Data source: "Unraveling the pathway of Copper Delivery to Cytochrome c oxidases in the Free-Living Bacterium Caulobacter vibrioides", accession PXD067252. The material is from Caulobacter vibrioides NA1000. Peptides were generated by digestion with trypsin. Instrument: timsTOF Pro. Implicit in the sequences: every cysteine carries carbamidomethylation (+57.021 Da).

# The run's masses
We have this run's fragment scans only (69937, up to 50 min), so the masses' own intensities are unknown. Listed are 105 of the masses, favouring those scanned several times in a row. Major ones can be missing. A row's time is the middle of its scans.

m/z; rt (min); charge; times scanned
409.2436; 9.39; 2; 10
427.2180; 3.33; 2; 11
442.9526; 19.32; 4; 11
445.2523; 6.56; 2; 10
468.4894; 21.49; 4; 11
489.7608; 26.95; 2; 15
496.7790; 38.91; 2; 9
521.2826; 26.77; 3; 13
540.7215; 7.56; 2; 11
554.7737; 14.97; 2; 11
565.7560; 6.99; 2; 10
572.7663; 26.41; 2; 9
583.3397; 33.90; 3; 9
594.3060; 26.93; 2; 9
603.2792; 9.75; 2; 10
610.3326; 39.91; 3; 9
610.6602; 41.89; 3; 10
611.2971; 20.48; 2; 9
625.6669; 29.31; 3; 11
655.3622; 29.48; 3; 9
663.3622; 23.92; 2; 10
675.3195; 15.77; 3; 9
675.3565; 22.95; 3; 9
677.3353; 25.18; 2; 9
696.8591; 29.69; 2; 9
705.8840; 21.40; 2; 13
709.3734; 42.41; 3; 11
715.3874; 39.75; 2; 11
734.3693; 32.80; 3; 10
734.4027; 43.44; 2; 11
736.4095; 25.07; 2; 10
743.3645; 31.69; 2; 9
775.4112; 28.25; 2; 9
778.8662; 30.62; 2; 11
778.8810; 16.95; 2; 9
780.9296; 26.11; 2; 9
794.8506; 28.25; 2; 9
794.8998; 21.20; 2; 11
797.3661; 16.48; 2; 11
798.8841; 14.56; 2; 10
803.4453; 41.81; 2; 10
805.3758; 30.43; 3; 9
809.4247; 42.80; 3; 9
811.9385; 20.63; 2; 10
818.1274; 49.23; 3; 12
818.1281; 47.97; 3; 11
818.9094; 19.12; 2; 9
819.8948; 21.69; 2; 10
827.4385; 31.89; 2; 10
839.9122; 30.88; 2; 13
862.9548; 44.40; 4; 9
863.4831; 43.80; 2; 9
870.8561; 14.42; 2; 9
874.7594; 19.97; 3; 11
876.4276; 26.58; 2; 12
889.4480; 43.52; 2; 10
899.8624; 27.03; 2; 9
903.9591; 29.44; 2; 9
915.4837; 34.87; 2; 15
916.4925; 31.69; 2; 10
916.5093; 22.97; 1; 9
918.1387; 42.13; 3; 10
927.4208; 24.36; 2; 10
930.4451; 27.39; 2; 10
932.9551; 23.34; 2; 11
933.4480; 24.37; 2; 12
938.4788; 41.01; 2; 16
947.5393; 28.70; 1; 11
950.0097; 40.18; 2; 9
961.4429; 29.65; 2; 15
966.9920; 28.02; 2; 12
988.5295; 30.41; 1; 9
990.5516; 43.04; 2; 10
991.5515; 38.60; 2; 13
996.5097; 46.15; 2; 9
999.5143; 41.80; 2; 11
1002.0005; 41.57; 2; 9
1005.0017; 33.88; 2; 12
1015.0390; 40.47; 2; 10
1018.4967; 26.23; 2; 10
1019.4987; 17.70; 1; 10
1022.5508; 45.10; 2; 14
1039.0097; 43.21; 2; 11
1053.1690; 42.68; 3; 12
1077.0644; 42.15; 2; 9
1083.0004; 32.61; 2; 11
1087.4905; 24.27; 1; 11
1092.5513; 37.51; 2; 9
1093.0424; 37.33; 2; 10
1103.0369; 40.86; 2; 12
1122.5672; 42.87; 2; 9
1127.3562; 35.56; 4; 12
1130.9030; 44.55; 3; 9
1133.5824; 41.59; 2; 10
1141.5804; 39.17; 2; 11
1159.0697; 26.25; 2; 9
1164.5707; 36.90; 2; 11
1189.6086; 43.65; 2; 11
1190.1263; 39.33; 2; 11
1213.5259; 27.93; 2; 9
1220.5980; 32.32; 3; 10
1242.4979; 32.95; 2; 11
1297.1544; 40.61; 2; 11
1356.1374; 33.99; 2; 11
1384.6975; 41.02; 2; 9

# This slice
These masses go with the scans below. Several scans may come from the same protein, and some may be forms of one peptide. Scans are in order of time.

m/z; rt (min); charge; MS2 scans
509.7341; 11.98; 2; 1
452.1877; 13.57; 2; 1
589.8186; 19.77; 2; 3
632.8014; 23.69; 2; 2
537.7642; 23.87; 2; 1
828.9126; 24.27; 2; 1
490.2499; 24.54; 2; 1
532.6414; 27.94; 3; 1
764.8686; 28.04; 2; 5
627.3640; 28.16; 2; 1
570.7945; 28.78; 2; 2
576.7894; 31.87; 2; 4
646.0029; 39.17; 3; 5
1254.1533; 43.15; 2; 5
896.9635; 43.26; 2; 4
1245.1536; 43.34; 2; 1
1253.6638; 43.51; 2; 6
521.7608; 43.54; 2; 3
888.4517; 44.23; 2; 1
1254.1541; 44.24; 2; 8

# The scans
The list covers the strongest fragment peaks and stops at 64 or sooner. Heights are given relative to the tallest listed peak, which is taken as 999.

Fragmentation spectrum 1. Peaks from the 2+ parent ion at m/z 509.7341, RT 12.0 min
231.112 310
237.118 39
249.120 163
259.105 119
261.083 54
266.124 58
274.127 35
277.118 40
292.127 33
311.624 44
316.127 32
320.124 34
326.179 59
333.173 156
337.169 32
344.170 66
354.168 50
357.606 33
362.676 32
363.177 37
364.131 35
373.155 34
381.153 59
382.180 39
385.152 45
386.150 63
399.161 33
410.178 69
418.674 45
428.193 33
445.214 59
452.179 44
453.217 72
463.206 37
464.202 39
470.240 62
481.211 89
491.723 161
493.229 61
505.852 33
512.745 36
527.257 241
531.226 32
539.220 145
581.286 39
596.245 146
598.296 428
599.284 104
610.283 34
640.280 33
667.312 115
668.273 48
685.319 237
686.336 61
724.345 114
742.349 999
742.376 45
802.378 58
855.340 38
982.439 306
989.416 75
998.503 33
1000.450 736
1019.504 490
Candidate peptides:
1. EFGSAGHADK (confident)
Source protein: Fructose-1,6-bisphosphate aldolase (CCNA_03360, A0A0H3CBD8)
Fragment matches:
231.112 310 ?
237.118 39 ?
249.120 163 a2
259.105 119 b2-H2O
261.083 54 ?
266.124 58 AGH internal
274.127 35 ?
277.118 40 b2
292.127 33 FGS internal
311.624 44 ?
316.127 32 b3-H2O
320.124 34 ?
326.179 59 ?
333.173 156 y3
337.169 32 ?
344.170 66 ?
354.168 50 ?
357.606 33 ?
362.676 32 y8-H2O++
363.177 37 ?
364.131 35 ?
373.155 34 ?
381.153 59 GHAD internal
382.180 39 ?
385.152 45 ?
386.150 63 ?
399.161 33 ?
410.178 69 ?
418.674 45 ?
428.193 33 ?
445.214 59 y9++
452.179 44 ?
453.217 72 y4-NH3
463.206 37 ?
464.202 39 ?
470.240 62 y4
481.211 89 ?
491.723 161 ?
493.229 61 ?
505.852 33 ?
512.745 36 ?
527.257 241 y5
531.226 32 b6-H2O
539.220 145 ?
581.286 39 ?
596.245 146 ?
598.296 428 y6
599.284 104 ?
610.283 34 ?
640.280 33 ?
667.312 115 y7-H2O
668.273 48 b7-H2O
685.319 237 y7
686.336 61 ?
724.345 114 y8-H2O
742.349 999 y8
742.376 45 ?
802.378 58 ?
855.340 38 ?
982.439 306 ?
989.416 75 ?
998.503 33 ?
1000.450 736 ?
1019.504 490 ?

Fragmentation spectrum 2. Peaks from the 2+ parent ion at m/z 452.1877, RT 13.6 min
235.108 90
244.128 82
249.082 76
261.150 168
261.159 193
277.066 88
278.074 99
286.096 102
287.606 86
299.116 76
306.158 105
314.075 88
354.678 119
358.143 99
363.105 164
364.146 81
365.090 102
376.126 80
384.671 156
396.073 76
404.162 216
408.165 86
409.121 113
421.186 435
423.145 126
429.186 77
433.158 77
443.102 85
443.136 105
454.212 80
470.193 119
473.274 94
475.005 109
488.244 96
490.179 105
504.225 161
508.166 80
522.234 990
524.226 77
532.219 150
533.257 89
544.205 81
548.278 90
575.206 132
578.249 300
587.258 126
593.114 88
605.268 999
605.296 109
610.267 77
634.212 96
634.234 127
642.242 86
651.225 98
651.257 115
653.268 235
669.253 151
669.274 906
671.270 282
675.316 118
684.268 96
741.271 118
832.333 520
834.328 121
Candidate peptides:
1. AYM[+15.9949]TCNK (confident)
Source protein: Serine hydroxymethyltransferase (glyA, Q9A8J6)
Fragment matches:
235.108 90 b2
244.128 82 y2-NH3
249.082 76 ?
261.150 168 ?
261.159 193 y2
277.066 88 ?
278.074 99 ?
286.096 102 ?
287.606 86 ?
299.116 76 ?
306.158 105 ?
314.075 88 ?
354.678 119 ?
358.143 99 ?
363.105 164 ?
364.146 81 ?
365.090 102 ?
376.126 80 TCN internal
384.671 156 ?
396.073 76 ?
404.162 216 y3-NH3
408.165 86 ?
409.121 113 M[+15.9949]TC internal
421.186 435 y3
423.145 126 ?
429.186 77 ?
433.158 77 ?
443.102 85 ?
443.136 105 ?
454.212 80 ?
470.193 119 ?
473.274 94 ?
475.005 109 ?
488.244 96 ?
490.179 105 ?
504.225 161 y4-H2O
508.166 80 ?
522.234 990 y4
524.226 77 ?
532.219 150 ?
533.257 89 ?
544.205 81 ?
548.278 90 ?
575.206 132 ?
578.249 300 ?
587.258 126 ?
593.114 88 ?
605.268 999 y5-CH4SO
605.296 109 ?
610.267 77 ?
634.212 96 ?
634.234 127 ?
642.242 86 ?
651.225 98 ?
651.257 115 y5-H2O
653.268 235 ?
669.253 151 ?
669.274 906 y5
671.270 282 ?
675.316 118 ?
684.268 96 ?
741.271 118 ?
832.333 520 y6
834.328 121 ?

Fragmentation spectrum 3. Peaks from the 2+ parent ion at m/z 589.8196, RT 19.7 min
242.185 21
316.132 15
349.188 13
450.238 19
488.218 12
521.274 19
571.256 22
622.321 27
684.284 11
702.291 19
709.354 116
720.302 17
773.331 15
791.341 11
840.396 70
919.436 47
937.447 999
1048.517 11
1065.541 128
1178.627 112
Candidate peptides:
1. IKPMSTATMAK (confident)
Source protein: Fructose-1,6-bisphosphate aldolase (CCNA_03360, A0A0H3CBD8)
Fragment matches:
242.185 21 b2
316.132 15 PMS internal
349.188 13 y3
450.238 19 y4
488.218 12 PMSTA internal
521.274 19 y5
571.256 22 ?
622.321 27 y6
684.284 11 ?
702.291 19 ?
709.354 116 y7
720.302 17 ?
773.331 15 ?
791.341 11 ?
840.396 70 y8
919.436 47 y9-H2O
937.447 999 y9
1048.517 11 y10-NH3
1065.541 128 y10
1178.627 112 prec

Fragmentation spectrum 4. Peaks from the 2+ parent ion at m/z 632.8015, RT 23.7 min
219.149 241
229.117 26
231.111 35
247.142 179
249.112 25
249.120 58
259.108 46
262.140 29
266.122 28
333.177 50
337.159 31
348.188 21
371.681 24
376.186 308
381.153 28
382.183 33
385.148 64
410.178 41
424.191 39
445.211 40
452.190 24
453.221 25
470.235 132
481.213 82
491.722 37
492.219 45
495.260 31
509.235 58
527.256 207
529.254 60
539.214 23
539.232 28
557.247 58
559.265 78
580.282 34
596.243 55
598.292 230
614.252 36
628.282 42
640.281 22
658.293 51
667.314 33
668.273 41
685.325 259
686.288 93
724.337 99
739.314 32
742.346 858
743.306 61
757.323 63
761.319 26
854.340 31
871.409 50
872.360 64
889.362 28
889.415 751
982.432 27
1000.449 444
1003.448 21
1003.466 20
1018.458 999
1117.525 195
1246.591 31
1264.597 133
Relative to scan 1, the neutral mass is about 246.13 Da heavier. Shared peaks include scan 1's y3, y4, y5, y6, y7, y8 and y9++.
Candidate peptides:
1. FVEFGSAGHADK (confident)
Source protein: Fructose-1,6-bisphosphate aldolase (CCNA_03360, A0A0H3CBD8)
Fragment matches:
219.149 241 a2
229.117 26 VE internal
231.111 35 ?
247.142 179 b2
249.112 25 ?
249.120 58 ?
259.108 46 ?
262.140 29 y2
266.122 28 ?
333.177 50 y3
337.159 31 AGHA internal
348.188 21 a3
371.681 24 y8++
376.186 308 b3
381.153 28 GHAD internal
382.183 33 ?
385.148 64 ?
410.178 41 ?
424.191 39 ?
445.211 40 y9++
452.190 24 ?
453.221 25 ?
470.235 132 y4
481.213 82 ?
491.722 37 ?
492.219 45 ?
495.260 31 ?
509.235 58 ?
527.256 207 y5
529.254 60 ?
539.214 23 ?
539.232 28 ?
557.247 58 ?
559.265 78 y11++
580.282 34 b5
596.243 55 ?
598.292 230 y6
614.252 36 ?
628.282 42 ?
640.281 22 ?
658.293 51 ?
667.314 33 b6
668.273 41 ?
685.325 259 y7
686.288 93 ?
724.337 99 y8-H2O
739.314 32 ?
742.346 858 y8
743.306 61 ?
757.323 63 ?
761.319 26 ?
854.340 31 ?
871.409 50 y9-H2O
872.360 64 ?
889.362 28 ?
889.415 751 y9
982.432 27 ?
1000.449 444 y10-H2O
1003.448 21 ?
1003.466 20 b10
1018.458 999 y10
1117.525 195 y11
1246.591 31 ?
1264.597 133 prec

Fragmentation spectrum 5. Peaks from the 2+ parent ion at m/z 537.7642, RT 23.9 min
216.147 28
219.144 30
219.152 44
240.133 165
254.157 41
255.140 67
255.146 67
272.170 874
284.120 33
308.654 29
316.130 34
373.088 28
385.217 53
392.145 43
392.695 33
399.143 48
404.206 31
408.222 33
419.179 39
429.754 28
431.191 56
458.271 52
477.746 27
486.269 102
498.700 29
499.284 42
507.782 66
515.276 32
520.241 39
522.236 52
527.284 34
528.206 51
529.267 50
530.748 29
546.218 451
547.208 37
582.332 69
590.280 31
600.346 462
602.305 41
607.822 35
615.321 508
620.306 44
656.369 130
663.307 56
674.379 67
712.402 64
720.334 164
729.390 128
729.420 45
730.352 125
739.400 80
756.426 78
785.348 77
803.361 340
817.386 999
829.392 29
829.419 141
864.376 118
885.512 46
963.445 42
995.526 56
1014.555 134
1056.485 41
Candidate peptides:
1. EKPGEFDPR (confident)
Source protein: Fructose-1,6-bisphosphate aldolase (CCNA_03360, A0A0H3CBD8)
Fragment matches:
216.147 28 ?
219.144 30 ?
219.152 44 ?
240.133 165 b2-H2O
254.157 41 ?
255.140 67 ?
255.146 67 y2-NH3
272.170 874 y2
284.120 33 ?
308.654 29 ?
316.130 34 ?
373.088 28 ?
385.217 53 ?
392.145 43 EFD internal
392.695 33 ?
399.143 48 ?
404.206 31 ?
408.222 33 ?
419.179 39 ?
429.754 28 ?
431.191 56 PGEF internal
458.271 52 ?
477.746 27 ?
486.269 102 ?
498.700 29 ?
499.284 42 ?
507.782 66 ?
515.276 32 ?
520.241 39 ?
522.236 52 ?
527.284 34 ?
528.206 51 ?
529.267 50 ?
530.748 29 ?
546.218 451 PGEFD internal
547.208 37 ?
582.332 69 ?
590.280 31 ?
600.346 462 ?
602.305 41 ?
607.822 35 ?
615.321 508 ?
620.306 44 ?
656.369 130 ?
663.307 56 y5
674.379 67 ?
712.402 64 ?
720.334 164 y6
729.390 128 ?
729.420 45 ?
730.352 125 ?
739.400 80 ?
756.426 78 ?
785.348 77 b7-H2O
803.361 340 b7
817.386 999 y7
829.392 29 ?
829.419 141 ?
864.376 118 ?
885.512 46 ?
963.445 42 ?
995.526 56 ?
1014.555 134 ?
1056.485 41 ?

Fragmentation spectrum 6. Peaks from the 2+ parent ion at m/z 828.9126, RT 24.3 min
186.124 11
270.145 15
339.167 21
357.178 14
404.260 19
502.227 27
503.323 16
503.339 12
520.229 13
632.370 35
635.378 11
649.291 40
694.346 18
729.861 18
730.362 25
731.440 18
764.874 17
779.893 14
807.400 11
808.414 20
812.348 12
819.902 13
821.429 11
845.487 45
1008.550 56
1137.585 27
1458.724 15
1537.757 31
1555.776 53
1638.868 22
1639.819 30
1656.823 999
Candidate peptides:
1. TPASYEYNVEVTRK (confident)
Source protein: Fructose-1,6-bisphosphate aldolase (CCNA_03360, A0A0H3CBD8)
Fragment matches:
186.124 11 ?
270.145 15 b3
339.167 21 b4-H2O
357.178 14 b4
404.260 19 y3
502.227 27 b5-H2O
503.323 16 y4
503.339 12 ?
520.229 13 ?
632.370 35 y5
635.378 11 ?
649.291 40 b6
694.346 18 y11++
729.861 18 y12++
730.362 25 y12++ isotope
731.440 18 y6
764.874 17 ?
779.893 14 ?
807.400 11 ?
808.414 20 ?
812.348 12 b7
819.902 13 prec-H2O++
821.429 11 ?
845.487 45 y7
1008.550 56 y8
1137.585 27 y9
1458.724 15 y12
1537.757 31 y13-H2O
1555.776 53 y13
1638.868 22 ?
1639.819 30 ?
1656.823 999 prec

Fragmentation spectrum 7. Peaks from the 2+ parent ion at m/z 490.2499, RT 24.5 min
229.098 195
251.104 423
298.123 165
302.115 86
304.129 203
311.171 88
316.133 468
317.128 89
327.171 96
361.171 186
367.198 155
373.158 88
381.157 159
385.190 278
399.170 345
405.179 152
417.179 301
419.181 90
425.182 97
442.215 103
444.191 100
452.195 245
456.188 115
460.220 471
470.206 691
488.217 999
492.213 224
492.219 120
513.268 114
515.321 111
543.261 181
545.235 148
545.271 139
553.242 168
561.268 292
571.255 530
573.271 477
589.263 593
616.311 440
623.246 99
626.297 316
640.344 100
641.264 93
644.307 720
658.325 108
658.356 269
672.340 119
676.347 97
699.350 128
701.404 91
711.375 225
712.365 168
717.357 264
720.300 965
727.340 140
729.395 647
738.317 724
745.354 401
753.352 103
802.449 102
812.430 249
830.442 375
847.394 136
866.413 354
Compared with scan 3, the neutral mass is about 199.14 Da lighter. Shifted by that mass: that scan's y4 to 251.104 (y2 here), y8 to 641.264 (y6 here), y9 to 738.317 (y7 here), y10 to 866.413 (y8 here).
Candidate peptides:
1. IKPMSTATM (confident)
Source protein: Fructose-1,6-bisphosphate aldolase (CCNA_03360, A0A0H3CBD8)
Fragment matches:
229.098 195 ?
251.104 423 y2
298.123 165 PMS-H2O internal
302.115 86 ?
304.129 203 y3-H2O
311.171 88 ?
316.133 468 PMS internal
317.128 89 ?
327.171 96 ?
361.171 186 STAT internal
367.198 155 ?
373.158 88 ?
381.157 159 ?
385.190 278 ?
399.170 345 ?
405.179 152 y4-H2O
417.179 301 PMST internal
419.181 90 ?
425.182 97 ?
442.215 103 ?
444.191 100 ?
452.195 245 ?
456.188 115 ?
460.220 471 ?
470.206 691 ?
488.217 999 PMSTA internal
492.213 224 y5-H2O
492.219 120 ?
513.268 114 ?
515.321 111 ?
543.261 181 ?
545.235 148 ?
545.271 139 ?
553.242 168 ?
561.268 292 ?
571.255 530 ?
573.271 477 ?
589.263 593 PMSTAT internal
616.311 440 ?
623.246 99 y6-H2O
626.297 316 ?
640.344 100 b6-H2O
641.264 93 y6
644.307 720 ?
658.325 108 ?
658.356 269 b6
672.340 119 ?
676.347 97 ?
699.350 128 ?
701.404 91 a7
711.375 225 b7-H2O
712.365 168 b7-NH3
717.357 264 ?
720.300 965 y7-H2O
727.340 140 ?
729.395 647 b7
738.317 724 y7
745.354 401 ?
753.352 103 ?
802.449 102 a8
812.430 249 b8-H2O
830.442 375 b8
847.394 136 ?
866.413 354 y8

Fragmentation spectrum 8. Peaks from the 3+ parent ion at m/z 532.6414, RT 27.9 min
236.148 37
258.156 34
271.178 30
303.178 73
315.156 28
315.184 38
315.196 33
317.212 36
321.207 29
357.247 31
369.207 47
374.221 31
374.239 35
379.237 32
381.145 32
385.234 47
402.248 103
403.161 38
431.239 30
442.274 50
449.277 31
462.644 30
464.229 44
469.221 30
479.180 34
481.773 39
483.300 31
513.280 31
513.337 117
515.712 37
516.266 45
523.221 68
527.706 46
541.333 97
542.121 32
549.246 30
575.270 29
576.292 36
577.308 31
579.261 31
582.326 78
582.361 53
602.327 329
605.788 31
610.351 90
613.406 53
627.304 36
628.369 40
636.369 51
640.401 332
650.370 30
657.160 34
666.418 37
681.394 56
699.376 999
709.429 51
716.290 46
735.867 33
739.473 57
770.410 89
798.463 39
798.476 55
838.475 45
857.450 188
Candidate peptides:
1. VDKVVVVSAPAEVQR (confident)
Source protein: Dephospho-CoA kinase (coaE, P58100)
Fragment matches:
236.148 37 ?
258.156 34 ?
271.178 30 ?
303.178 73 y2
315.156 28 ?
315.184 38 ?
315.196 33 ?
317.212 36 ?
321.207 29 ?
357.247 31 ?
369.207 47 ?
374.221 31 ?
374.239 35 ?
379.237 32 ?
381.145 32 ?
385.234 47 ?
402.248 103 y3
403.161 38 ?
431.239 30 ?
442.274 50 b4
449.277 31 b9++
462.644 30 ?
464.229 44 ?
469.221 30 ?
479.180 34 ?
481.773 39 ?
483.300 31 ?
513.280 31 y4-H2O
513.337 117 a5
515.712 37 ?
516.266 45 ?
523.221 68 ?
527.706 46 ?
541.333 97 b5
542.121 32 ?
549.246 30 ?
575.270 29 ?
576.292 36 ?
577.308 31 ?
579.261 31 ?
582.326 78 ?
582.361 53 ?
602.327 329 y5
605.788 31 ?
610.351 90 ?
613.406 53 ?
627.304 36 ?
628.369 40 ?
636.369 51 ?
640.401 332 b6
650.370 30 ?
657.160 34 ?
666.418 37 ?
681.394 56 ?
699.376 999 y6
709.429 51 ?
716.290 46 ?
735.867 33 ?
739.473 57 b7
770.410 89 y7
798.463 39 prec++
798.476 55 ?
838.475 45 ?
857.450 188 y8

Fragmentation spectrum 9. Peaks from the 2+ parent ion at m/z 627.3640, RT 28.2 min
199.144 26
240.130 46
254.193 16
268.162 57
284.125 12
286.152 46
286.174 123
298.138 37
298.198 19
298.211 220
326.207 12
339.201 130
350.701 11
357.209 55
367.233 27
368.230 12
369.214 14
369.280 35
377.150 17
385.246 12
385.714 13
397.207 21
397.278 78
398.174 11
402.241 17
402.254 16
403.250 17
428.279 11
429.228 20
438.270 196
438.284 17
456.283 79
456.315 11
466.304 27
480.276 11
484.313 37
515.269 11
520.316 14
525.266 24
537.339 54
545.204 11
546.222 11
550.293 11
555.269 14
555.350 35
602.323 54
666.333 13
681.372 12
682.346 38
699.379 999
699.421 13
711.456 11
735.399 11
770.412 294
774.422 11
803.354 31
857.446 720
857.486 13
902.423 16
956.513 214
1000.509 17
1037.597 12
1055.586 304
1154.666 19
Relative to scan 8, this peptide measures about 342.19 Da lighter. The peaks in common include that scan's y3, y5, y6, y7 and y8. Shifted by that mass: scan 8's b5 to 199.144 (b2 here), b6 to 298.211 (b3 here), b7 to 397.278 (b4 here).
Candidate peptides:
1. VVVVSAPAEVQR (confident)
Source protein: Dephospho-CoA kinase (coaE, P58100)
Fragment matches:
199.144 26 b2
240.130 46 ?
254.193 16 ?
268.162 57 ?
284.125 12 ?
286.152 46 y2-NH3
286.174 123 VVS internal
298.138 37 PAE internal
298.198 19 ?
298.211 220 b3
326.207 12 ?
339.201 130 ?
350.701 11 ?
357.209 55 ?
367.233 27 ?
368.230 12 ?
369.214 14 ?
369.280 35 ?
377.150 17 ?
385.246 12 VVVS internal
385.714 13 y7++
397.207 21 PAEV internal
397.278 78 b4
398.174 11 ?
402.241 17 y3
402.254 16 ?
403.250 17 ?
428.279 11 ?
429.228 20 y8++
438.270 196 ?
438.284 17 ?
456.283 79 ?
456.315 11 a5
466.304 27 b5-H2O
480.276 11 ?
484.313 37 b5
515.269 11 ?
520.316 14 ?
525.266 24 PAEVQ internal
537.339 54 b6-H2O
545.204 11 ?
546.222 11 ?
550.293 11 ?
555.269 14 ?
555.350 35 b6
602.323 54 y5
666.333 13 ?
681.372 12 y6-H2O
682.346 38 y6-NH3
699.379 999 y6
699.421 13 ?
711.456 11 ?
735.399 11 ?
770.412 294 y7
774.422 11 ?
803.354 31 ?
857.446 720 y8
857.486 13 ?
902.423 16 ?
956.513 214 y9
1000.509 17 ?
1037.597 12 ?
1055.586 304 y10
1154.666 19 y11

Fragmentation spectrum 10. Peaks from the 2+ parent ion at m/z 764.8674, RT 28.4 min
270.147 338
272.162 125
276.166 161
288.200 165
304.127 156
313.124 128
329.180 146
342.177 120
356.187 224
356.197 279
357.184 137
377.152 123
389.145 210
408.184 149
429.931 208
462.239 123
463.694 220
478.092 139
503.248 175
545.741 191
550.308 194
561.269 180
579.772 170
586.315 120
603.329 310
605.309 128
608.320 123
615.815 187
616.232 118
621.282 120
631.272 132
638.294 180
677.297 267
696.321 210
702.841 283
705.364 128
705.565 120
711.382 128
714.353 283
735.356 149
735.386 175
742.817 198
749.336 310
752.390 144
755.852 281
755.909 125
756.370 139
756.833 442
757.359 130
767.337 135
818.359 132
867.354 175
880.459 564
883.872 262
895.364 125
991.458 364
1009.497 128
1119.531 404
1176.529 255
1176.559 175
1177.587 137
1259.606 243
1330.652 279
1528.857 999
Against scan 6, this peptide measures about 128.09 Da lighter. Recurring here: scan 6's b3 and b4. Moved by the same mass: scan 6's y3 to 276.166 (y2 here), y8 to 880.459 (y7 here), y9 to 1009.497 (y8 here), y12 to 1330.652 (y11 here).
Candidate peptides:
1. TPASYEYNVEVTR (confident)
Source protein: Fructose-1,6-bisphosphate aldolase (CCNA_03360, A0A0H3CBD8)
Fragment matches:
270.147 338 b3
272.162 125 ?
276.166 161 y2
288.200 165 ?
304.127 156 ?
313.124 128 ?
329.180 146 ?
342.177 120 ?
356.187 224 ?
356.197 279 ?
357.184 137 b4
377.152 123 ?
389.145 210 ?
408.184 149 ?
429.931 208 ?
462.239 123 ?
463.694 220 ?
478.092 139 ?
503.248 175 ?
545.741 191 ?
550.308 194 ?
561.269 180 ?
579.772 170 ?
586.315 120 y5-NH3
603.329 310 ?
605.309 128 ?
608.320 123 ?
615.815 187 ?
616.232 118 ?
621.282 120 y10-H2O++
631.272 132 b6-H2O
638.294 180 ?
677.297 267 ?
696.321 210 ?
702.841 283 ?
705.364 128 ?
705.565 120 ?
711.382 128 ?
714.353 283 y12++
735.356 149 ?
735.386 175 ?
742.817 198 ?
749.336 310 ?
752.390 144 ?
755.852 281 prec-H2O++
755.909 125 ?
756.370 139 prec-NH3++
756.833 442 ?
757.359 130 ?
767.337 135 ?
818.359 132 ?
867.354 175 ?
880.459 564 y7
883.872 262 ?
895.364 125 ?
991.458 364 ?
1009.497 128 y8
1119.531 404 ?
1176.529 255 ?
1176.559 175 ?
1177.587 137 ?
1259.606 243 y10
1330.652 279 y11
1528.857 999 ?

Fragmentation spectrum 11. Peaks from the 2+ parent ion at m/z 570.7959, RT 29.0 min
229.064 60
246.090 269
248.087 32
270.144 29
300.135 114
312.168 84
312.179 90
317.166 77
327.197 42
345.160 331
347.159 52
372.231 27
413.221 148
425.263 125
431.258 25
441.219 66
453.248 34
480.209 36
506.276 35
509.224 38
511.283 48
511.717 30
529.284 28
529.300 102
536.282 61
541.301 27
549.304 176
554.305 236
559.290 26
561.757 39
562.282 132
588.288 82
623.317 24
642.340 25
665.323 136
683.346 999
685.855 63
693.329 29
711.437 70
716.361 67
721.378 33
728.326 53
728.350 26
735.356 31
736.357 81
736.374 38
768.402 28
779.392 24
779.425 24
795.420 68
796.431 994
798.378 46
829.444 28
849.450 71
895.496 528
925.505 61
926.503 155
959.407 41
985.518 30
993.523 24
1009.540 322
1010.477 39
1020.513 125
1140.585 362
Candidate peptides:
1. MNVIEEIHR (confident)
Source protein: Fructose-1,6-bisphosphate aldolase (CCNA_03360, A0A0H3CBD8)
Fragment matches:
229.064 60 b2-NH3
246.090 269 b2
248.087 32 ?
270.144 29 ?
300.135 114 ?
312.168 84 ?
312.179 90 y2
317.166 77 a3
327.197 42 ?
345.160 331 b3
347.159 52 ?
372.231 27 ?
413.221 148 ?
425.263 125 y3
431.258 25 ?
441.219 66 b4-NH3
453.248 34 ?
480.209 36 ?
506.276 35 ?
509.224 38 ?
511.283 48 ?
511.717 30 ?
529.284 28 ?
529.300 102 ?
536.282 61 ?
541.301 27 ?
549.304 176 ?
554.305 236 y4
559.290 26 ?
561.757 39 ?
562.282 132 prec-NH3++
588.288 82 ?
623.317 24 ?
642.340 25 ?
665.323 136 ?
683.346 999 y5
685.855 63 ?
693.329 29 ?
711.437 70 ?
716.361 67 ?
721.378 33 ?
728.326 53 ?
728.350 26 ?
735.356 31 ?
736.357 81 ?
736.374 38 ?
768.402 28 ?
779.392 24 y6-NH3
779.425 24 ?
795.420 68 ?
796.431 994 y6
798.378 46 ?
829.444 28 ?
849.450 71 ?
895.496 528 y7
925.505 61 ?
926.503 155 ?
959.407 41 ?
985.518 30 ?
993.523 24 ?
1009.540 322 y8
1010.477 39 ?
1020.513 125 ?
1140.585 362 prec

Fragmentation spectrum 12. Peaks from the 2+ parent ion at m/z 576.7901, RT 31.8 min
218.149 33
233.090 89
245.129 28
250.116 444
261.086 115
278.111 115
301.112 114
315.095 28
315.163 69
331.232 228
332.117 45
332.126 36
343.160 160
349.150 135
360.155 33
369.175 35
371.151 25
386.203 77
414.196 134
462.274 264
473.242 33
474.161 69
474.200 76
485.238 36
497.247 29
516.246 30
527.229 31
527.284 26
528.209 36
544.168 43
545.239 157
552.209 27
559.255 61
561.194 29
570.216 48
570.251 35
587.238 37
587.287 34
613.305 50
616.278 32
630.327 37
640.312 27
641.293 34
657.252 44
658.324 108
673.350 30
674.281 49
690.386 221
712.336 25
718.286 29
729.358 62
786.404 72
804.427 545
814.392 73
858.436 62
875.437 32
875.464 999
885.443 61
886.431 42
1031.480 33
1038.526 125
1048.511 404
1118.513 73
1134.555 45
Candidate peptides:
1. NYANDIMLAK (confident)
Source protein: Fructose-1,6-bisphosphate aldolase (CCNA_03360, A0A0H3CBD8)
Fragment matches:
218.149 33 y2
233.090 89 ?
245.129 28 IM internal
250.116 444 a2
261.086 115 b2-NH3
278.111 115 b2
301.112 114 AND internal
315.095 28 ?
315.163 69 ?
331.232 228 y3
332.117 45 ?
332.126 36 b3-NH3
343.160 160 NDI internal
349.150 135 b3
360.155 33 DIM internal
369.175 35 ?
371.151 25 ?
386.203 77 ?
414.196 134 ANDI internal
462.274 264 y4
473.242 33 DIML internal
474.161 69 ?
474.200 76 NDIM internal
485.238 36 ?
497.247 29 ?
516.246 30 ?
527.229 31 ?
527.284 26 ?
528.209 36 ?
544.168 43 ?
545.239 157 ?
552.209 27 ?
559.255 61 ?
561.194 29 b5-NH3
570.216 48 ?
570.251 35 ?
587.238 37 ?
587.287 34 ?
613.305 50 ?
616.278 32 ?
630.327 37 ?
640.312 27 ?
641.293 34 ?
657.252 44 ?
658.324 108 ?
673.350 30 ?
674.281 49 b6-NH3
690.386 221 y6
712.336 25 ?
718.286 29 ?
729.358 62 ?
786.404 72 ?
804.427 545 y7
814.392 73 ?
858.436 62 y8-NH3
875.437 32 ?
875.464 999 y8
885.443 61 ?
886.431 42 ?
1031.480 33 ?
1038.526 125 y9
1048.511 404 ?
1118.513 73 ?
1134.555 45 ?

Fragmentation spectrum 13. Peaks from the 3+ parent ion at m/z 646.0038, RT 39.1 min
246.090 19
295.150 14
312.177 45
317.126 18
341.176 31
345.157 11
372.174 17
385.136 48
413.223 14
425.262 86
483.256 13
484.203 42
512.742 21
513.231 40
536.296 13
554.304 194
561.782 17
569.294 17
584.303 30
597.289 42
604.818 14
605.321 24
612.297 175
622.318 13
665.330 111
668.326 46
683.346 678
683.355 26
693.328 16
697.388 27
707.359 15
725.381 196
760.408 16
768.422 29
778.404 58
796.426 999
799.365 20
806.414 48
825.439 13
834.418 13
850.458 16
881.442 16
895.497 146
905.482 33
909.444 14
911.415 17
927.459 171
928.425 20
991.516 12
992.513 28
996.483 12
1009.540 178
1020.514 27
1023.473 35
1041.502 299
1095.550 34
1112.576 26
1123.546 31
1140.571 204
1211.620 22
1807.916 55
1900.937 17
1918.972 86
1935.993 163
Against scan 11, the neutral mass is about 795.41 Da heavier. Shared peaks include that scan's y2, y3, y4, y5, y7 and y8. Shifted by that mass: scan 11's b2 to 1041.502 (b10 here), b3 to 1140.571 (b11 here).
Candidate peptides:
1. KPDGDVLAMNVIEEIHR (confident)
Source protein: Fructose-1,6-bisphosphate aldolase (CCNA_03360, A0A0H3CBD8)
Fragment matches:
246.090 19 MN internal
295.150 14 y2-NH3
312.177 45 y2
317.126 18 AMN internal
341.176 31 ?
345.157 11 MNV internal
372.174 17 IEE internal
385.136 48 PDGD internal
413.223 14 ?
425.262 86 y3
483.256 13 ?
484.203 42 PDGDV internal
512.742 21 b10-NH3++
513.231 40 b5
536.296 13 y4-H2O
554.304 194 y4
561.782 17 b11-H2O++
569.294 17 ?
584.303 30 a6
597.289 42 PDGDVL internal
604.818 14 ?
605.321 24 ?
612.297 175 b6
622.318 13 ?
665.330 111 y5-H2O
668.326 46 ?
683.346 678 y5
683.355 26 ?
693.328 16 ?
697.388 27 a7
707.359 15 ?
725.381 196 b7
760.408 16 ?
768.422 29 a8
778.404 58 b8-H2O
796.426 999 b8
799.365 20 ?
806.414 48 ?
825.439 13 ?
834.418 13 ?
850.458 16 ?
881.442 16 b16++
895.497 146 y7
905.482 33 ?
909.444 14 b9-H2O
911.415 17 ?
927.459 171 b9
928.425 20 ?
991.516 12 ?
992.513 28 y8-NH3
996.483 12 ?
1009.540 178 y8
1020.514 27 ?
1023.473 35 ?
1041.502 299 b10
1095.550 34 ?
1112.576 26 a11
1123.546 31 b11-NH3
1140.571 204 b11
1211.620 22 y10
1807.916 55 ?
1900.937 17 ?
1918.972 86 ?
1935.993 163 prec

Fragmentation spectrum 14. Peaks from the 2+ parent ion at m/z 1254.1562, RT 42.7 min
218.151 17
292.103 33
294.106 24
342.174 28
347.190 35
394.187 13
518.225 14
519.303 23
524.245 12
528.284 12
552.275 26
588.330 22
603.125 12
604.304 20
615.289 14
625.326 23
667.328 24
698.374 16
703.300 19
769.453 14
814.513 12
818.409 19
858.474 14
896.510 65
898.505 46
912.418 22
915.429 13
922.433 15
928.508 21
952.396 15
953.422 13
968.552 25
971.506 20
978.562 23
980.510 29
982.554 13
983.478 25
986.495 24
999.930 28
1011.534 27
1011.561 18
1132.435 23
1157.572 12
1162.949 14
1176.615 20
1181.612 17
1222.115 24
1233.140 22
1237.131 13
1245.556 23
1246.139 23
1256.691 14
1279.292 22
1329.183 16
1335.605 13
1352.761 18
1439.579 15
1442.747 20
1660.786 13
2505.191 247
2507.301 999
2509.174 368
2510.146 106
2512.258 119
Candidate peptides: not identified

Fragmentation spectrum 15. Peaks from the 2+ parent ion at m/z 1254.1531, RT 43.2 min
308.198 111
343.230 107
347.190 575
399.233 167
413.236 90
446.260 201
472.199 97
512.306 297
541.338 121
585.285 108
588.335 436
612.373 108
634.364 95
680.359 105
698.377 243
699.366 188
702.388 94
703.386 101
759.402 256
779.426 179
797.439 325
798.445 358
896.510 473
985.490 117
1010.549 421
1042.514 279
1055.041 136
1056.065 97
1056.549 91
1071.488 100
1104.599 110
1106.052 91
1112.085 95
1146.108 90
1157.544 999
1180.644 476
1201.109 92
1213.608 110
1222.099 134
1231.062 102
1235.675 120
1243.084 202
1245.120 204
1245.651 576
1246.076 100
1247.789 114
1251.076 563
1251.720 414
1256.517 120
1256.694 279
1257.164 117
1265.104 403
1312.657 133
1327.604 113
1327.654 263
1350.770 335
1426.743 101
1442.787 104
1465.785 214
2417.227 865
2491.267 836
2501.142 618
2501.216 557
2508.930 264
Candidate peptides:
1. VGELIGEVVNGLAVN[+0.9840]GPEGNAAVEAK (confident)
Source protein: Serine hydroxymethyltransferase (glyA, Q9A8J6)
Fragment matches:
308.198 111 ?
343.230 107 ?
347.190 575 y3
399.233 167 ?
413.236 90 GELI internal
446.260 201 y4
472.199 97 ?
512.306 297 b5
541.338 121 ?
585.285 108 ?
588.335 436 y6
612.373 108 ?
634.364 95 ?
680.359 105 b7-H2O
698.377 243 b7
699.366 188 ?
702.388 94 y7
703.386 101 ?
759.402 256 y8
779.426 179 b8-H2O
797.439 325 b8
798.445 358 ?
896.510 473 b9
985.490 117 y10
1010.549 421 b10
1042.514 279 y11
1055.041 136 y22++
1056.065 97 ?
1056.549 91 ?
1071.488 100 ?
1104.599 110 ?
1106.052 91 ?
1112.085 95 ?
1146.108 90 ?
1157.544 999 y12
1180.644 476 b12
1201.109 92 ?
1213.608 110 ?
1222.099 134 ?
1231.062 102 ?
1235.675 120 ?
1243.084 202 ?
1245.120 204 ?
1245.651 576 prec-NH3++
1246.076 100 ?
1247.789 114 ?
1251.076 563 ?
1251.720 414 ?
1256.517 120 ?
1256.694 279 ?
1257.164 117 ?
1265.104 403 ?
1312.657 133 ?
1327.604 113 ?
1327.654 263 y14
1350.770 335 b14
1426.743 101 ?
1442.787 104 ?
1465.785 214 b15
2417.227 865 ?
2491.267 836 ?
2501.142 618 ?
2501.216 557 ?
2508.930 264 ?

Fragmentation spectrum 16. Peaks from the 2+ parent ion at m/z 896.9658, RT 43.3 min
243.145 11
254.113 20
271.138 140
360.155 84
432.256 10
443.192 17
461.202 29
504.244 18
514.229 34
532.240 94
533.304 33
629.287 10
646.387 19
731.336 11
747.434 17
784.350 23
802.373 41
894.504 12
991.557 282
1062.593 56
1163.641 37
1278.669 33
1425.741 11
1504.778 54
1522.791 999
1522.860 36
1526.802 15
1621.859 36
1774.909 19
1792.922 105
Candidate peptides:
1. NGVPFDTAPFTITSGIR (confident)
Source protein: Serine hydroxymethyltransferase (glyA, Q9A8J6)
Fragment matches:
243.145 11 a3
254.113 20 b3-NH3
271.138 140 b3
360.155 84 PFD internal
432.256 10 y4
443.192 17 ?
461.202 29 PFDT internal
504.244 18 ?
514.229 34 ?
532.240 94 PFDTA internal
533.304 33 y5
629.287 10 ?
646.387 19 y6
731.336 11 b7
747.434 17 y7
784.350 23 ?
802.373 41 b8
894.504 12 y8
991.557 282 y9
1062.593 56 y10
1163.641 37 y11
1278.669 33 y12
1425.741 11 y13
1504.778 54 y14-H2O
1522.791 999 y14
1522.860 36 ?
1526.802 15 ?
1621.859 36 y15
1774.909 19 ?
1792.922 105 prec

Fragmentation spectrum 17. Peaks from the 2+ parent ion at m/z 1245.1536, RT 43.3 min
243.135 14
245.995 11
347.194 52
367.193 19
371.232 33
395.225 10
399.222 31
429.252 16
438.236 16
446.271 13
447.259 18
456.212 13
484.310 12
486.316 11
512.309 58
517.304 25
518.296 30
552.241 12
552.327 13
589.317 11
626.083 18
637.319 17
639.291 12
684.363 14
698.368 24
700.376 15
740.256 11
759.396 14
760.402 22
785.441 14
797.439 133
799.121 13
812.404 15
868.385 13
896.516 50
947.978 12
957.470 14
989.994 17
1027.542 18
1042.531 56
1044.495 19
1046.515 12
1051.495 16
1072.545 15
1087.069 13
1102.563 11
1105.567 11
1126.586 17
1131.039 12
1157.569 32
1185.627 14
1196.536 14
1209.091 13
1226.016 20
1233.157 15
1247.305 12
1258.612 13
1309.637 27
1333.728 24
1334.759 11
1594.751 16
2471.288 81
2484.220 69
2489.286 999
Candidate peptides:
1. VGELIGEVVNGLAVN[-17.0265]GPEGNAAVEAK (unlikely)
2. VGELIGEVVN[-17.0265]GLAVNGPEGNAAVEAK (unlikely)
These differ only in where the modification sits.
Source protein: Serine hydroxymethyltransferase (glyA, Q9A8J6), if the peptide is right
Fragment matches for the first candidate:
243.135 14 ?
245.995 11 ?
347.194 52 y3
367.193 19 ?
371.232 33 a4
395.225 10 ?
399.222 31 b4
429.252 16 ?
438.236 16 ?
446.271 13 ?
447.259 18 ?
456.212 13 ?
484.310 12 a5
486.316 11 ?
512.309 58 b5
517.304 25 y5
518.296 30 ?
552.241 12 ?
552.327 13 ?
589.317 11 ?
626.083 18 ?
637.319 17 ?
639.291 12 ?
684.363 14 y7-H2O
698.368 24 b7
700.376 15 ?
740.256 11 ?
759.396 14 y8
760.402 22 ?
785.441 14 ?
797.439 133 b8
799.121 13 ?
812.404 15 ?
868.385 13 ?
896.516 50 b9
947.978 12 ?
957.470 14 ?
989.994 17 ?
1027.542 18 ?
1042.531 56 y11
1044.495 19 ?
1046.515 12 ?
1051.495 16 ?
1072.545 15 ?
1087.069 13 ?
1102.563 11 y23++
1105.567 11 ?
1126.586 17 ?
1131.039 12 ?
1157.569 32 ?
1185.627 14 ?
1196.536 14 ?
1209.091 13 ?
1226.016 20 ?
1233.157 15 ?
1247.305 12 ?
1258.612 13 ?
1309.637 27 y14
1333.728 24 b14-NH3
1334.759 11 ?
1594.751 16 ?
2471.288 81 ?
2484.220 69 ?
2489.286 999 prec

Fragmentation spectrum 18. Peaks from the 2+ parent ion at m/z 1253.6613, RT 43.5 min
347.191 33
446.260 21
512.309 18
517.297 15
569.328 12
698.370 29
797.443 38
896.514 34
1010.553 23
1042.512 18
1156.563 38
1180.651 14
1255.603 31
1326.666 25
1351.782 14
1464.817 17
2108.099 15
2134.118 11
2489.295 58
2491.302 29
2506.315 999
Compared with scan 15, this peptide measures about 0.98 Da lighter. Shared peaks include scan 15's b7, b8, b9, b10, b12, y3, y4 and y11. Shifted by that mass: that scan's b15 to 1464.817, y12 to 1156.563, y14 to 1326.666.
Candidate peptides:
1. VGELIGEVVNGLAVNGPEGNAAVEAK (confident)
Source protein: Serine hydroxymethyltransferase (glyA, Q9A8J6)
Fragment matches:
347.191 33 y3
446.260 21 y4
512.309 18 b5
517.297 15 y5
569.328 12 b6
698.370 29 b7
797.443 38 b8
896.514 34 b9
1010.553 23 b10
1042.512 18 y11
1156.563 38 y12
1180.651 14 b12
1255.603 31 ?
1326.666 25 y14
1351.782 14 ?
1464.817 17 b15
2108.099 15 y22
2134.118 11 ?
2489.295 58 ?
2491.302 29 ?
2506.315 999 prec

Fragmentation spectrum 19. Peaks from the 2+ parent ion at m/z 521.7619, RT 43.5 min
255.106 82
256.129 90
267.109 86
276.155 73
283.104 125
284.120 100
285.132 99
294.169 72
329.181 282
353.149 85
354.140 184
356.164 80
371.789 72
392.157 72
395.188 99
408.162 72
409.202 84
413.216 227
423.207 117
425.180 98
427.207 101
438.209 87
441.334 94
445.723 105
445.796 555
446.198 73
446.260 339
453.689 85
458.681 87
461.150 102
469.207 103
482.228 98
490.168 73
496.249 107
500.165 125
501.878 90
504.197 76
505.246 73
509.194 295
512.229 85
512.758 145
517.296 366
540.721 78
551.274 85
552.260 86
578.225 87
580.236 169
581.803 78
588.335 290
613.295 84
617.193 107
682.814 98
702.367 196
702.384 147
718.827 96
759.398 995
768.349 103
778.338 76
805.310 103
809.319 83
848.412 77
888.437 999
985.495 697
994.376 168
Against scan 15, the neutral mass is about 1464.78 Da lighter. The peaks in common include that scan's y4, y6, y7, y8 and y10.
Candidate peptides:
1. GPEGNAAVEAK (confident)
Source protein: Serine hydroxymethyltransferase (glyA, Q9A8J6)
Fragment matches:
255.106 82 ?
256.129 90 a3
267.109 86 ?
276.155 73 ?
283.104 125 ?
284.120 100 b3
285.132 99 ?
294.169 72 ?
329.181 282 y3-H2O
353.149 85 ?
354.140 184 ?
356.164 80 ?
371.789 72 ?
392.157 72 ?
395.188 99 ?
408.162 72 ?
409.202 84 ?
413.216 227 ?
423.207 117 ?
425.180 98 ?
427.207 101 ?
438.209 87 ?
441.334 94 ?
445.723 105 ?
445.796 555 ?
446.198 73 ?
446.260 339 y4
453.689 85 ?
458.681 87 ?
461.150 102 ?
469.207 103 PEGNA internal
482.228 98 ?
490.168 73 ?
496.249 107 ?
500.165 125 ?
501.878 90 ?
504.197 76 ?
505.246 73 ?
509.194 295 b6-NH3
512.229 85 ?
512.758 145 prec-H2O++
517.296 366 y5
540.721 78 ?
551.274 85 ?
552.260 86 ?
578.225 87 ?
580.236 169 b7-NH3
581.803 78 ?
588.335 290 y6
613.295 84 ?
617.193 107 ?
682.814 98 ?
702.367 196 ?
702.384 147 y7
718.827 96 ?
759.398 995 y8
768.349 103 ?
778.338 76 ?
805.310 103 ?
809.319 83 ?
848.412 77 ?
888.437 999 y9
985.495 697 y10
994.376 168 ?

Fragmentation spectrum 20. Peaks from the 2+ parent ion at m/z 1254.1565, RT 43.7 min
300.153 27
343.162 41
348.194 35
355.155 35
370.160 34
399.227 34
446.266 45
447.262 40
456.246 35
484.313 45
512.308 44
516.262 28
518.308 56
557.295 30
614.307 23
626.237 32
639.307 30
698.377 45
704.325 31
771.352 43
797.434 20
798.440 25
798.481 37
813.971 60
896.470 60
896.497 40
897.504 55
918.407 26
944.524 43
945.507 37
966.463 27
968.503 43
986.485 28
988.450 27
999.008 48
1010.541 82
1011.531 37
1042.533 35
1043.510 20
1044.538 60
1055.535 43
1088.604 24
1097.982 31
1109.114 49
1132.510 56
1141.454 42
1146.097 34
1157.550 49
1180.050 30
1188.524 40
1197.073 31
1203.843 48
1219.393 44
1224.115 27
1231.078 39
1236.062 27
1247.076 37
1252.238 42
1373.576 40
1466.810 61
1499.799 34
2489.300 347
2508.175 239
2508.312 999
Candidate peptides: no confident match

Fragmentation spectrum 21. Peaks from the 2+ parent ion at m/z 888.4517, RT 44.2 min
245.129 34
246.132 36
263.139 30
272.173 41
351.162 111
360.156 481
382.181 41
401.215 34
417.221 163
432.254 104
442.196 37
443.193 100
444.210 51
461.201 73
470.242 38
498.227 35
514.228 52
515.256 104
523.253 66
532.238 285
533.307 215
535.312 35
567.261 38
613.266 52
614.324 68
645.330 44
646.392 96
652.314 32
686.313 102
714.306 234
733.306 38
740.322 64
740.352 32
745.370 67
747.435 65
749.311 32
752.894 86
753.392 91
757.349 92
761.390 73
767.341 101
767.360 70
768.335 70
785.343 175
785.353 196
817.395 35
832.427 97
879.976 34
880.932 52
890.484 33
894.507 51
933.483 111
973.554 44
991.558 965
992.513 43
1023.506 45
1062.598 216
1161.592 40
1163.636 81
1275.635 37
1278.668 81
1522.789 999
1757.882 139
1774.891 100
Against scan 16, this peptide measures about 17.03 Da lighter. Recurring here: that scan's y6, y7, y8, y9, y10, y11, y12 and y14. Moved by the same mass: that scan's b7 to 714.306, b8 to 785.343.
Candidate peptides:
1. N[-17.0265]GVPFDTAPFTITSGIR (likely)
Source protein: Serine hydroxymethyltransferase (glyA, Q9A8J6), if the peptide is right
Fragment matches:
245.129 34 PF internal
246.132 36 ?
263.139 30 ?
272.173 41 ?
351.162 111 b4
360.156 481 PFD internal
382.181 41 ?
401.215 34 GVPF internal
417.221 163 ?
432.254 104 y4
442.196 37 ?
443.193 100 ?
444.210 51 ?
461.201 73 PFDT internal
470.242 38 a5
498.227 35 b5
514.228 52 ?
515.256 104 ?
523.253 66 ?
532.238 285 PFDTA internal
533.307 215 y5
535.312 35 ?
567.261 38 ?
613.266 52 b6
614.324 68 ?
645.330 44 ?
646.392 96 y6
652.314 32 ?
686.313 102 a7
714.306 234 b7
733.306 38 ?
740.322 64 ?
740.352 32 ?
745.370 67 ?
747.435 65 y7
749.311 32 ?
752.894 86 y14-H2O++
753.392 91 y14-NH3++
757.349 92 a8
761.390 73 ?
767.341 101 b8-H2O
767.360 70 ?
768.335 70 b8-NH3
785.343 175 b8
785.353 196 ?
817.395 35 ?
832.427 97 ?
879.976 34 ?
880.932 52 ?
890.484 33 ?
894.507 51 y8
933.483 111 ?
973.554 44 y9-H2O
991.558 965 y9
992.513 43 ?
1023.506 45 ?
1062.598 216 y10
1161.592 40 ?
1163.636 81 y11
1275.635 37 ?
1278.668 81 y12
1522.789 999 y14
1757.882 139 ?
1774.891 100 ?

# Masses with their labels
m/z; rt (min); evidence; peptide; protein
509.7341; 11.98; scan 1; EFGSAGHADK; Fructose-1,6-bisphosphate aldolase (A0A0H3CBD8)
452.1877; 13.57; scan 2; AYM[+15.9949]TCNK; glyA
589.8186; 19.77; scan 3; IKPMSTATMAK; Fructose-1,6-bisphosphate aldolase (A0A0H3CBD8)
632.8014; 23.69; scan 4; FVEFGSAGHADK; Fructose-1,6-bisphosphate aldolase (A0A0H3CBD8)
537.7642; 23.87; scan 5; EKPGEFDPR; Fructose-1,6-bisphosphate aldolase (A0A0H3CBD8)
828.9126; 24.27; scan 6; TPASYEYNVEVTRK; Fructose-1,6-bisphosphate aldolase (A0A0H3CBD8)
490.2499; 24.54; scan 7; IKPMSTATM; Fructose-1,6-bisphosphate aldolase (A0A0H3CBD8)
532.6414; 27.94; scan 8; VDKVVVVSAPAEVQR; coaE
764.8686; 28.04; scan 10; TPASYEYNVEVTR; Fructose-1,6-bisphosphate aldolase (A0A0H3CBD8)
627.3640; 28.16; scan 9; VVVVSAPAEVQR; coaE
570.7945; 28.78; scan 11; MNVIEEIHR; Fructose-1,6-bisphosphate aldolase (A0A0H3CBD8)
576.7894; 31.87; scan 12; NYANDIMLAK; Fructose-1,6-bisphosphate aldolase (A0A0H3CBD8)
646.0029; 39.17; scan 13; KPDGDVLAMNVIEEIHR; Fructose-1,6-bisphosphate aldolase (A0A0H3CBD8)
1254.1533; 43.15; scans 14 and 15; VGELIGEVVNGLAVN[+0.9840]GPEGNAAVEAK; glyA
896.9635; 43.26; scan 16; NGVPFDTAPFTITSGIR; glyA
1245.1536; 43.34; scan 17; VGELIGEVVNGLAVN[-17.0265]GPEGNAAVEAK (only a guess); glyA, if the peptide is right
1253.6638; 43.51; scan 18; VGELIGEVVNGLAVNGPEGNAAVEAK; glyA
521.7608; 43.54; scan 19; GPEGNAAVEAK; glyA
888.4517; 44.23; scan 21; N[-17.0265]GVPFDTAPFTITSGIR (uncertain); glyA, if the peptide is right
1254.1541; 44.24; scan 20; unknown; -

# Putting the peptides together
- Scans 1, 3, 4, 5, 6, 7, 10, 11, 12 and 13: 10 peptides of Fructose-1,6-bisphosphate aldolase (CCNA_03360, A0A0H3CBD8). These scans cover residues 55-64, 114-127, 206-222, 294-302 and 320-342 of its 363 residues.
- Scans 2, 15, 16, 18 and 19: 4 peptides of Serine hydroxymethyltransferase (glyA, Q9A8J6). These scans cover residues 346-369 and 388-413 of its 429 residues. Scans 17 and 21 may belong here too.
- Scans 8 and 9: 2 peptides of Dephospho-CoA kinase (coaE, P58100). These scans cover residues 124-138 of its 199 residues.